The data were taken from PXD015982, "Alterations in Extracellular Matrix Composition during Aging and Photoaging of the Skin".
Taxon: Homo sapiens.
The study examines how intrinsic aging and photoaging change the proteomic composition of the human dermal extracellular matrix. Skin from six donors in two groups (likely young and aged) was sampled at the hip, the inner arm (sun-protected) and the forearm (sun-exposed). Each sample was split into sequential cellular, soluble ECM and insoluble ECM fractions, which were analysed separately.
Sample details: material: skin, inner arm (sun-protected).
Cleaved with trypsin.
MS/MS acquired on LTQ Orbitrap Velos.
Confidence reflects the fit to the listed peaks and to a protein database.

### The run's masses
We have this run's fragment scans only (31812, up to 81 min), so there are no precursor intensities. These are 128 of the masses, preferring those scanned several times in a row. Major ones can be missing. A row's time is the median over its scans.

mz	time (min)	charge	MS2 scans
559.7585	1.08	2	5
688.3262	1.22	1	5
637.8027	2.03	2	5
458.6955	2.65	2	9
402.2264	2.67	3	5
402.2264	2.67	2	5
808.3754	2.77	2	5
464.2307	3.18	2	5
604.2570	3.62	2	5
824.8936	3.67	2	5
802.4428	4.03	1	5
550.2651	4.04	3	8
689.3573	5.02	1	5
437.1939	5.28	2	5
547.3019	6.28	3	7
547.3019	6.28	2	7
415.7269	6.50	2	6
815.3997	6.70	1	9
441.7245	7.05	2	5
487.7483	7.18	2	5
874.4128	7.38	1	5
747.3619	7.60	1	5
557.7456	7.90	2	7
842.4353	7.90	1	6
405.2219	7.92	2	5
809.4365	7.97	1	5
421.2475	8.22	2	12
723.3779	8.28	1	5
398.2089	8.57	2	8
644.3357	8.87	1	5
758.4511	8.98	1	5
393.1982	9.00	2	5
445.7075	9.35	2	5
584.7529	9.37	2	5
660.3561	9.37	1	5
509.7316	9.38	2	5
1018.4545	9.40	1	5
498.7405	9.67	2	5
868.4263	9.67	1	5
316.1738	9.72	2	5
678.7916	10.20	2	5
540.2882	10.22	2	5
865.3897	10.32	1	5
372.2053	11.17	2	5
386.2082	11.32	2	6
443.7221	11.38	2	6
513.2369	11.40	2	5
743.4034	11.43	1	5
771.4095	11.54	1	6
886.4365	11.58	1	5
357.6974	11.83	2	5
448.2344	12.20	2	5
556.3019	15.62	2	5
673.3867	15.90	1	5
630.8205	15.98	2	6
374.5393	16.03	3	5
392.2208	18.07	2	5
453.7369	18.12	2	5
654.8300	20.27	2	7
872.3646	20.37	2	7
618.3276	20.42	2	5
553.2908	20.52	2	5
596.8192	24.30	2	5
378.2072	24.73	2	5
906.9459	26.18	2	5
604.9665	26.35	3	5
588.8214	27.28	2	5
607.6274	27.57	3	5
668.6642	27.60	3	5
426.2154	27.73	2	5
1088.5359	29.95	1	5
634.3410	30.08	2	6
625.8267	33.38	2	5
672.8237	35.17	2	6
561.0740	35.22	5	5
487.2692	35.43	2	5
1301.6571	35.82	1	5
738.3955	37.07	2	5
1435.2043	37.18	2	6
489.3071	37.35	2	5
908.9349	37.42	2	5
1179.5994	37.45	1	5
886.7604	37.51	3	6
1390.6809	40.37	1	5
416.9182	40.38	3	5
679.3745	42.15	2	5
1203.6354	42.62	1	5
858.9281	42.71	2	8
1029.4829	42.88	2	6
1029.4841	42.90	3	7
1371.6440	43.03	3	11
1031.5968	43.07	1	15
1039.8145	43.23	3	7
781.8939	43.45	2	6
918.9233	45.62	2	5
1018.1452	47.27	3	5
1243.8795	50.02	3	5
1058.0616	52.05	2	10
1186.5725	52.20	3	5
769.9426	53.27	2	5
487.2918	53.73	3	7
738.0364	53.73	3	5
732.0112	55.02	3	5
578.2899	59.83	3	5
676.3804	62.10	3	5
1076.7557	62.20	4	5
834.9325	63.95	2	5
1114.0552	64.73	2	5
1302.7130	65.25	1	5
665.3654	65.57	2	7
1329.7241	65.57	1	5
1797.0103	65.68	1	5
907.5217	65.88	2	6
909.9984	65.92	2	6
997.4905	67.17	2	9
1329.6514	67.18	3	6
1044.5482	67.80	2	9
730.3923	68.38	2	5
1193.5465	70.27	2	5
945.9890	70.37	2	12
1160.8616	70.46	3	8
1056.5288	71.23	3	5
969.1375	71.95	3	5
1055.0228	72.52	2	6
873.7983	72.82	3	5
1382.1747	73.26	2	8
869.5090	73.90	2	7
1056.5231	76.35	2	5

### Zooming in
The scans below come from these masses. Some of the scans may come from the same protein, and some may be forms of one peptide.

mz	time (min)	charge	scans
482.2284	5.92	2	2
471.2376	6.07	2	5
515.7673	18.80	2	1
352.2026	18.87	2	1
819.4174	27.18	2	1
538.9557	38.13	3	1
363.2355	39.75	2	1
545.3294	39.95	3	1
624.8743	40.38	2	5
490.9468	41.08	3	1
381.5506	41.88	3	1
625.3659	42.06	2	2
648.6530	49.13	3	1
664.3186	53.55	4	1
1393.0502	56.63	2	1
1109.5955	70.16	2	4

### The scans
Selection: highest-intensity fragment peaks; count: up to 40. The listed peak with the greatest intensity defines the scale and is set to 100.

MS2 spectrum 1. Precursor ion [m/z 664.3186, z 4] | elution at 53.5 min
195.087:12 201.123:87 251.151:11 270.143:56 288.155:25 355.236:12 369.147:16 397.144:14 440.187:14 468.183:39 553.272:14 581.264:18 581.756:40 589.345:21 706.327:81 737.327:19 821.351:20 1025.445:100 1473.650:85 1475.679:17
Fragment annotation: y6 = 706.327 | y7 +N(+0.98) = 821.351 | y9 +GF = 1025.445 | y10++ +H = 581.756 | y13 +PDV = 1473.650 | y13++ = 737.327 | b2 +SL = 201.123 | b3 +S = 288.155 | b3-H2O = 270.143 | internal GH = 195.087 | internal HL = 251.151 | internal DSGH = 397.144
Proposed peptide: SLSLSLADSGHLPDVHGFN(+0.98)SYGSHR [strong]

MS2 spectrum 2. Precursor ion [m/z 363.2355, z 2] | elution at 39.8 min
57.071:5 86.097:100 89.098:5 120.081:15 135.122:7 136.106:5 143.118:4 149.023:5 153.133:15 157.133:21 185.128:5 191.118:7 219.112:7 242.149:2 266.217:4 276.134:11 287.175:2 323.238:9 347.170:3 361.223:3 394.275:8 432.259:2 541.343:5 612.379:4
Fragment annotation: y1 +K(+6.02) = 153.133 | y5 = 541.343 | y6 +A = 612.379 | b2 +IA = 185.128 | y1-H2O = 135.122 | y1-NH3 = 136.106 | a2 = 157.133 | internal AGI = 242.149 | Imm-L/I = 86.097 | Imm-F = 120.081
Proposed peptide: IAAGIFK(+6.02) [strong]

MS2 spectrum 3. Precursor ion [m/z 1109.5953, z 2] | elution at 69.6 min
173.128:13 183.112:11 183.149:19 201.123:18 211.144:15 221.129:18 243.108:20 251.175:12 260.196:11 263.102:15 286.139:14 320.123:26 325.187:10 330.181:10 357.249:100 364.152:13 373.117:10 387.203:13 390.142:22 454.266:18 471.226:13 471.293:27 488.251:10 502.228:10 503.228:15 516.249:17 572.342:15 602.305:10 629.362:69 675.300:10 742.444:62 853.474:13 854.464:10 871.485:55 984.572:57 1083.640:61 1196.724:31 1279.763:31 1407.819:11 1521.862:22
Fragment annotation: y2 +LK = 260.196 | y3 +P = 357.249 | y4 +N = 471.293 | y5 +T = 572.342 | y6 +G = 629.362 | y7 +L = 742.444 | y8 +E = 871.485 | y9 +I = 984.572 | y10 +V = 1083.640 | y11 +I = 1196.724 | b2 +VT = 201.123 | y4-NH3 = 454.266 | y8-H2O = 853.474 | y8-NH3 = 854.464 | y12-CH4SO = 1279.763 | y13-CH4SO = 1407.819 | y14-CH4SO = 1521.862 | b2-H2O = 183.112 | b3-H2O = 330.181 | b5-H2O = 502.228 | a2 = 173.128 | internal PL-CO = 183.149 | internal PL = 211.144 | internal NQ = 243.108 | internal FN(+0.98) = 263.102 | internal N(+0.98)GL = 286.139 | internal FN(+0.98)G = 320.123 | internal NPL = 325.187 | internal TFN(+0.98) = 364.152 | internal NQM(+15.99) = 390.142 | internal QM(+15.99)IV = 488.251 | internal LNQM(+15.99) = 503.228
Proposed peptide: VTFN(+0.98)GLNQM(+15.99)IVIELGTNPLK [weak]; VTFNGLN(+0.98)QM(+15.99)IVIELGTNPLK [very weak]; VTFNGLNQM(+15.99)IVIELGTNPLK as its M+1 isotope [very weak]; VTFNGLNQ(+0.98)M(+15.99)IVIELGTNPLK [very weak]

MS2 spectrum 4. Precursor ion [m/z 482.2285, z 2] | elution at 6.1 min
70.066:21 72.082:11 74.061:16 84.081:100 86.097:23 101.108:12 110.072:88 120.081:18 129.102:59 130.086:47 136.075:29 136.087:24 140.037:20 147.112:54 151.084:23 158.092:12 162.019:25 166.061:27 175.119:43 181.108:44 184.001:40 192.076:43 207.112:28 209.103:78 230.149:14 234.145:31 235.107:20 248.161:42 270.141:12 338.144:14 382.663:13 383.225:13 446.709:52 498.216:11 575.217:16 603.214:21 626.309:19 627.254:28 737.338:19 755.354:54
Fragment annotation: y1 +K = 147.112 | y2 +T = 248.161 | y5 +NE(+21.98)I = 626.309 | y6 +E = 755.354 | y7++ +H = 446.709 | b2 +AH = 209.103 | b3 +E = 338.144 | b5 +NE(+21.98) = 603.214 | y1-H2O = 129.102 | y1-NH3 = 130.086 | y2-H2O = 230.149 | y6-H2O = 737.338 | a2 = 181.108 | a5 = 575.217 | Imm-T = 74.061 | Imm-K-NH3 = 84.081 | Imm-L/I = 86.097 | Imm-K = 101.108 | Imm-H = 110.072
Proposed peptide: AHENEITK and a sodium ion in place of a proton (+21.982 Da), position not fixed by the fragments [strong]

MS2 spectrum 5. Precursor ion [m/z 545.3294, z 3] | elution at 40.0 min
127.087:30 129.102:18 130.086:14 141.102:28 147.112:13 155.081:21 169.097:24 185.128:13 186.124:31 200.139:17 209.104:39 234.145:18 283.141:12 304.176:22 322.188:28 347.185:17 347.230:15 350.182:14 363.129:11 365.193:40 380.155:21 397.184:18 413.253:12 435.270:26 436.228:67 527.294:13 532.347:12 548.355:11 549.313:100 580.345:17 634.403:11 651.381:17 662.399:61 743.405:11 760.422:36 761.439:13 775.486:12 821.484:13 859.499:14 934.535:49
Fragment annotation: y1 +K = 147.112 | y2 +S = 234.145 | y3 +I = 347.230 | y4 +K(+57.02) = 532.347 | y6 +NN = 760.422 | y7 +V = 859.499 | b3 +NLH = 365.193 | b4 +A = 436.228 | b5 +L = 549.313 | b6 +I = 662.399 | b7 +L = 775.486 | y1-H2O = 129.102 | y1-NH3 = 130.086 | y6-NH3 = 743.405 | b3-H2O = 347.185 | a2 = 200.139 | a6 = 634.403 | internal AL = 185.128 | internal HA = 209.104 | internal LHA = 322.188 | internal NK(+57.02)I = 413.253 | internal LHAL = 435.270 | internal NNK(+57.02)I = 527.294
Proposed peptide: NLHALILVNNK(+57.02)ISK [strong]

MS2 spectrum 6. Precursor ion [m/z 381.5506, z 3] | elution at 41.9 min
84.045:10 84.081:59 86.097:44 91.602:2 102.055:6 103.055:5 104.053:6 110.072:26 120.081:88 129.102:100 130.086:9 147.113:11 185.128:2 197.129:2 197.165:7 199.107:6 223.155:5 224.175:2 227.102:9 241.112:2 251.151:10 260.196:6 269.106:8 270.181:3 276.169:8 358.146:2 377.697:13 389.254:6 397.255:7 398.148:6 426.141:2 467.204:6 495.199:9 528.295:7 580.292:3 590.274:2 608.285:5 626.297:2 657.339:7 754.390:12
Fragment annotation: y1 +K = 147.113 | y2 +L = 260.196 | y3 +H = 397.255 | y4 +M = 528.295 | y5 +E = 657.339 | y6 +P = 754.390 | y6++ = 377.697 | b2 +FK = 276.169 | b3 +I = 389.254 | y1-H2O = 129.102 | y1-NH3 = 130.086 | internal PE-CO = 199.107 | internal HL-CO = 223.155 | internal PE = 227.102 | internal MH-CO = 241.112 | internal HL = 251.151 | internal MH = 269.106 | internal EMH = 398.148 | internal PEMH = 495.199 | internal PEMHL = 608.285 | Imm-E-H2O = 84.045 | Imm-K-NH3 = 84.081 | Imm-L/I = 86.097 | Imm-E = 102.055 | Imm-M = 104.053 | Imm-H = 110.072 | Imm-F = 120.081
Proposed peptide: FKIPEMHLK [very strong]

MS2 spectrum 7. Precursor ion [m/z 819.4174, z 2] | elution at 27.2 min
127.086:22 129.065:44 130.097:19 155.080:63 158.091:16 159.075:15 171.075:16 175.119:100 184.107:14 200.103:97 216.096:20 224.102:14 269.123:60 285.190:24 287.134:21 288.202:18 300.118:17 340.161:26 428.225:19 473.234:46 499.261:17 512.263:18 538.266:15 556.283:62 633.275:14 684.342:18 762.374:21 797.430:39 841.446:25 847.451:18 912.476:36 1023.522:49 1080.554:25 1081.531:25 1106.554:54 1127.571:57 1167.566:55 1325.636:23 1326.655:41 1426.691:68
Fragment annotation: y4 = 428.225 | y5 +A = 499.261 | y6 +G = 556.283 | y7 +Q = 684.342 | y8 +L = 797.430 | y10 +PE = 1023.522 | y10++ = 512.263 | y11 +G = 1080.554 | y12 +S = 1167.566 | y14 +SA = 1325.636 | b2 +AG = 129.065 | b3 +A = 200.103 | y6-H2O = 538.266 | internal ASG = 216.096
Proposed peptide: AGAISASGPELQGAGHSK [very strong]

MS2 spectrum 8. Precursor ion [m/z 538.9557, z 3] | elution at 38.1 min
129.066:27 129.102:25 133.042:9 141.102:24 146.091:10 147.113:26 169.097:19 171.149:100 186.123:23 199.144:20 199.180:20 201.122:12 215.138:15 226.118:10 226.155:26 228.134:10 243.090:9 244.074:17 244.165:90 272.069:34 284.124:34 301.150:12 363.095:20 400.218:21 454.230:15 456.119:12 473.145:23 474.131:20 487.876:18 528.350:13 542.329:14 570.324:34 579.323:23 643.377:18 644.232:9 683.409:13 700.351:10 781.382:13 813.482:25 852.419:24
Fragment annotation: y1 +K = 147.113 | y2 +P = 244.165 | y4 +K(+57.02)V = 528.350 | y5 +D = 643.377 | y7 +GL = 813.482 | b2 +VV = 199.144 | y1-H2O = 129.102 | y2-H2O = 226.155 | y12-NH3++ = 700.351 | a2 = 171.149 | internal C(+57.02)SD = 363.095 | internal DK(+57.02)V = 400.218 | Imm-C(cam) = 133.042
Proposed peptide: VVQC(+57.02)SDLGLDK(+57.02)VPK [weak]

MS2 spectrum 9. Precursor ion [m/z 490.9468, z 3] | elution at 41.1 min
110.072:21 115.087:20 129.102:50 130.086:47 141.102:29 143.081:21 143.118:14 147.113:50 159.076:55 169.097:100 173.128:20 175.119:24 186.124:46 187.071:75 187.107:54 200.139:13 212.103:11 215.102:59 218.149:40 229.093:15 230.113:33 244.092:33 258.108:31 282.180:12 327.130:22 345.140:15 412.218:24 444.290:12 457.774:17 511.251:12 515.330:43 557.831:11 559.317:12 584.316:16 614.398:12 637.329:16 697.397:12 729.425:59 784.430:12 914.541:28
Fragment annotation: y1 +K = 147.113 | y2 +A = 218.149 | y5 +NNL = 559.317 | y7 +GL = 729.425 | y8 +K(+57.02) = 914.541 | y8++ = 457.774 | y10++ +SL = 557.831 | b2 +VD = 215.102 | y1-H2O = 129.102 | y1-NH3 = 130.086 | y2-H2O = 200.139 | a2 = 187.107 | internal AAS-H2O = 212.103 | internal AAS = 230.113 | internal DAA = 258.108 | internal DAAS = 345.140
Proposed peptide: VDAASLK(+57.02)GLNNLAK [moderate]

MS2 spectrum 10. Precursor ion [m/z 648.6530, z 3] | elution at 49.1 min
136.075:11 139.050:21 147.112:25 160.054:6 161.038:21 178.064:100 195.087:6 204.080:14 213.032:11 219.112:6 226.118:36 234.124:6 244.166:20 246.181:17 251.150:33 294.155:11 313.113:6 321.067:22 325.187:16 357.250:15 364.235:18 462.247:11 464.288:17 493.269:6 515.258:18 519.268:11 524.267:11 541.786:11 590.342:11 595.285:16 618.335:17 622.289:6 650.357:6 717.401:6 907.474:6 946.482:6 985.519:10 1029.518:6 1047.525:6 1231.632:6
Fragment annotation: y1 +K = 147.112 | y2 +V = 246.181 | y4 +AF = 464.288 | y8 = 907.474 | y12++ = 650.357 | b2 +C(+57.02)C(+57.02) = 321.067
Proposed peptide: C(+57.02)C(+57.02)PQVHGVVNDTIAFVK [strong]

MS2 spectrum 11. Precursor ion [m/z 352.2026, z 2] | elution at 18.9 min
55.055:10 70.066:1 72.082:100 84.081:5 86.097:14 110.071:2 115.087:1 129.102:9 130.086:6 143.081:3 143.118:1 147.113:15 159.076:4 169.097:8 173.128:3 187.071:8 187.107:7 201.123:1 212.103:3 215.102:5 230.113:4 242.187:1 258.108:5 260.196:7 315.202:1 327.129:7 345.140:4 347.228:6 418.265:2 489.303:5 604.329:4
Fragment annotation: y1 +K = 147.113 | y2 +L = 260.196 | y3 +S = 347.228 | y4 +A = 418.265 | y5 +A = 489.303 | y6 +D = 604.329 | b2 +VD = 215.102 | y1-H2O = 129.102 | y1-NH3 = 130.086 | y2-H2O = 242.187 | y4-NH3++ = 201.123 | a2 = 187.107 | internal AA-CO = 115.087 | internal AA = 143.081 | internal AS = 159.076 | internal DA = 187.071 | internal AAS-H2O = 212.103 | internal AAS = 230.113 | internal DAA = 258.108 | internal DAAS = 345.140 | Imm-V = 72.082 | Imm-K-NH3 = 84.081 | Imm-L/I = 86.097
Proposed peptide: VDAASLK [very strong]

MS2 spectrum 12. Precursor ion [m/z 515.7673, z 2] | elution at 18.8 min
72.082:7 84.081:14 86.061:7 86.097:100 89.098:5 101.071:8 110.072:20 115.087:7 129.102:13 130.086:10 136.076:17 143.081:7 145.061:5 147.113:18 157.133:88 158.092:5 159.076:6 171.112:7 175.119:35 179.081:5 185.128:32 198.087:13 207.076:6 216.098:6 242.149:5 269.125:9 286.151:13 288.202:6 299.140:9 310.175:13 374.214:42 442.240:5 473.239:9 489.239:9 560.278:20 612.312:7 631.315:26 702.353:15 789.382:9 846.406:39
Fragment annotation: y1 +R = 175.119 | y3 +AQ = 374.214 | y4 +D = 489.239 | y5 +A = 560.278 | y6 +A = 631.315 | y7 +A = 702.353 | y8 +S = 789.382 | y9 +G = 846.406 | b2 +AL = 185.128 | b3 +G = 242.149 | y1-NH3 = 158.092 | y2-NH3 = 286.151 | a2 = 157.133 | internal AA-CO = 115.087 | internal AA = 143.081 | internal GS = 145.061 | internal SA = 159.076 | internal LG = 171.112 | internal GSA-H2O = 198.087 | internal GSA = 216.098 | Imm-L/I = 86.097 | Imm-Q = 101.071
Proposed peptide: ALGSAAADAQR [very strong]

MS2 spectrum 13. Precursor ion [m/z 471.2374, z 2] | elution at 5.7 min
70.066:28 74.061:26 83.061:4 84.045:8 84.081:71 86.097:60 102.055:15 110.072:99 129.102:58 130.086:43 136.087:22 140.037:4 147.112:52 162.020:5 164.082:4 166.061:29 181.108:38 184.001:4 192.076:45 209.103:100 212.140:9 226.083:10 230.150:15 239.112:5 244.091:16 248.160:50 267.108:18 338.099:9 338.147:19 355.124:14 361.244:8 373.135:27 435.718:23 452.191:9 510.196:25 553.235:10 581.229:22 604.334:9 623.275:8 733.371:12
Compared with scan 4, the neutral mass is about 21.98 Da lighter. The peaks in common include that scan's b2, b3, y1 and y2. Shifted by that mass, divided by the ion's charge: scan 4's b5 to 581.229, y5 to 604.334, y6 to 733.371, y7++ to 435.718.
Fragment annotation: y1 +K = 147.112 | y2 +T = 248.160 | y3 +I = 361.244 | y5 +NE = 604.334 | y6 +E = 733.371 | y7++ +H = 435.718 | b2 +AH = 209.103 | b3 +E = 338.147 | b4 +N = 452.191 | b5 +E = 581.229 | y1-H2O = 129.102 | y1-NH3 = 130.086 | y2-H2O = 230.150 | a2 = 181.108 | a5 = 553.235 | internal EN-H2O = 226.083 | internal HE-CO = 239.112 | internal EN = 244.091 | internal HE = 267.108 | internal ENE-H2O = 355.124 | internal ENE = 373.135 | internal HENE = 510.196 | Imm-T = 74.061 | Imm-E-H2O = 84.045 | Imm-K-NH3 = 84.081 | Imm-L/I = 86.097 | Imm-E = 102.055 | Imm-H = 110.072
Proposed peptide: AHENEITK [very strong]

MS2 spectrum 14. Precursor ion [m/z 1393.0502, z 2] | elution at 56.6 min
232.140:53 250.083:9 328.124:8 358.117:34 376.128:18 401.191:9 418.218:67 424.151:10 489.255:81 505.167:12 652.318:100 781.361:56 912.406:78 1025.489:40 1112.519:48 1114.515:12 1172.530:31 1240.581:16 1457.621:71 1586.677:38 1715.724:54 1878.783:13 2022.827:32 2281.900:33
Fragment annotation: y2 +GR = 232.140 | y3 +W = 418.218 | y4 +A = 489.255 | y5 +Y = 652.318 | y6 +E = 781.361 | y7 +M = 912.406 | y8 +L = 1025.489 | y9 +S = 1112.519 | y10 +Q = 1240.581 | y12 +GC(+57.02) = 1457.621 | y13 +E = 1586.677 | y14 +E = 1715.724 | y15 +Y = 1878.783 | y17 +GS = 2022.827 | b3 +C(+57.02)SQ = 376.128 | b4 +E = 505.167 | y3-NH3 = 401.191 | b3-H2O = 358.117 | internal MEY = 424.151
Proposed peptide: C(+57.02)SQEGGGSGSYEEGC(+57.02)QSLMEYAWGR [very strong]

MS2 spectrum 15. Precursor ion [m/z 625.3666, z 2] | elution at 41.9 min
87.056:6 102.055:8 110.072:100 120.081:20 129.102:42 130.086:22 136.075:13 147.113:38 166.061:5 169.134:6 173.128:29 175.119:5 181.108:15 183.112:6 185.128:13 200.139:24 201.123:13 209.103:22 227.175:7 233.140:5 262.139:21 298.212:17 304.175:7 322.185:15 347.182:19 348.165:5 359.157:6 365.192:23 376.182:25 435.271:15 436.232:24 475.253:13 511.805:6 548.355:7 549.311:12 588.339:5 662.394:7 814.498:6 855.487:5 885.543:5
Relative to scan 5, this peptide measures about 384.25 Da lighter. Recurring here: scan 5's b3, b4, b5, b6 and y1. Shifted by that mass: that scan's y6 to 376.182 (y3 here), y7 to 475.253 (y4 here).
Fragment annotation: y1 +K = 147.113 | y2 +N(+0.98) = 262.139 | y3 +N = 376.182 | y4 +V = 475.253 | y5 +L = 588.339 | y7 +LI = 814.498 | y8 +A = 885.543 | y9++ +H = 511.805 | b3 +NLH = 365.192 | b4 +A = 436.232 | b5 +L = 549.311 | b6 +I = 662.394 | y1-H2O = 129.102 | y1-NH3 = 130.086 | y3-NH3 = 359.157 | b3-H2O = 347.182 | b3-NH3 = 348.165 | a1 = 87.056 | a2 = 200.139 | internal HA-CO = 181.108 | internal AL = 185.128 | internal HA = 209.103 | internal LI = 227.175 | internal ALI = 298.212 | internal LHA = 322.185 | internal LHAL = 435.271 | Imm-H = 110.072
Proposed peptide: NLHALILVNN(+0.98)K [very strong]

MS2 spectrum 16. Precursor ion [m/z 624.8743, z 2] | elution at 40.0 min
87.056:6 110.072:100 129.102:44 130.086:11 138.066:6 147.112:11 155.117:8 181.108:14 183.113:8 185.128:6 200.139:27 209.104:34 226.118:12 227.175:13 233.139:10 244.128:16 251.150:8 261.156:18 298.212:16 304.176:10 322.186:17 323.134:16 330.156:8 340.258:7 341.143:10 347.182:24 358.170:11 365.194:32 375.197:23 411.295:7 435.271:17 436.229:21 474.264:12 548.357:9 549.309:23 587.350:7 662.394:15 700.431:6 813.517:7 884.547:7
Compared with scan 15, this peptide measures about 0.98 Da lighter. The peaks in common include scan 15's b3, b4, b5, b6 and y1. Shifted by that mass: scan 15's y2 to 261.156, y3 to 375.197, y4 to 474.264, y5 to 587.350, y7 to 813.517.
Fragment annotation: y1 +K = 147.112 | y2 +N = 261.156 | y3 +N = 375.197 | y4 +V = 474.264 | y5 +L = 587.350 | y6 +I = 700.431 | y7 +L = 813.517 | y8 +A = 884.547 | b3 +NLH = 365.194 | b4 +A = 436.229 | b5 +L = 549.309 | b6 +I = 662.394 | y1-H2O = 129.102 | y1-NH3 = 130.086 | y2-NH3 = 244.128 | y3-NH3 = 358.170 | b3-H2O = 347.182 | a1 = 87.056 | a2 = 200.139 | internal HA-CO = 181.108 | internal AL = 185.128 | internal HA = 209.104 | internal LI = 227.175 | internal LH = 251.150 | internal ALI = 298.212 | internal LHA = 322.186 | internal LIL = 340.258 | internal ALIL = 411.295 | internal LHAL = 435.271 | Imm-H = 110.072
Proposed peptide: NLHALILVNNK [very strong]

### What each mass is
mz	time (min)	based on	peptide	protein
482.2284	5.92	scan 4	AHENEITK plus a sodium ion in place of a proton (+21.982 Da), site not determined	DCN
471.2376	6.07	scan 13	AHENEITK	DCN
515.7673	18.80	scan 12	ALGSAAADAQR	LAMC2
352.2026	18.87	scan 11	VDAASLK	DCN
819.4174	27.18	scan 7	AGAISASGPELQGAGHSK	AHNAK
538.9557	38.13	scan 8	VVQC(+57.02)SDLGLDK(+57.02)VPK (only a guess)	DCN, if the peptide is right
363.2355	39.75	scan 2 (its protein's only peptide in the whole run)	IAAGIFK(+6.02)	BROX (rests on one peptide)
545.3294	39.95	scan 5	NLHALILVNNK(+57.02)ISK	DCN
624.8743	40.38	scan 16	NLHALILVNNK	DCN
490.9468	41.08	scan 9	VDAASLK(+57.02)GLNNLAK (uncertain)	DCN, if the peptide is right
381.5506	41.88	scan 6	FKIPEMHLK	AHNAK
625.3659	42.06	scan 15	NLHALILVNN(+0.98)K	DCN
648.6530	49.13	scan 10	C(+57.02)C(+57.02)PQVHGVVNDTIAFVK	HAL
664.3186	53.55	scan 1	SLSLSLADSGHLPDVHGFN(+0.98)SYGSHR	PKP3
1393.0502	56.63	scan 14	C(+57.02)SQEGGGSGSYEEGC(+57.02)QSLMEYAWGR	PERP
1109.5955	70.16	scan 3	VTFN(+0.98)GLNQM(+15.99)IVIELGTNPLK (modification uncertain)	DCN

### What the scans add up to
- Scans 3, 4, 5, 11, 13, 15 and 16: 5 peptides of Decorin (DCN, P07585). These scans cover residues 106-119, 157-164, 168-187 and 236-242 of its 359 residues. Scans 8 and 9 may belong here too.
- Scans 6 and 7: 2 peptides of Neuroblast differentiation-associated protein AHNAK (AHNAK, Q09666). These scans cover residues 226-243 and 3733-3741 of its 5890 residues.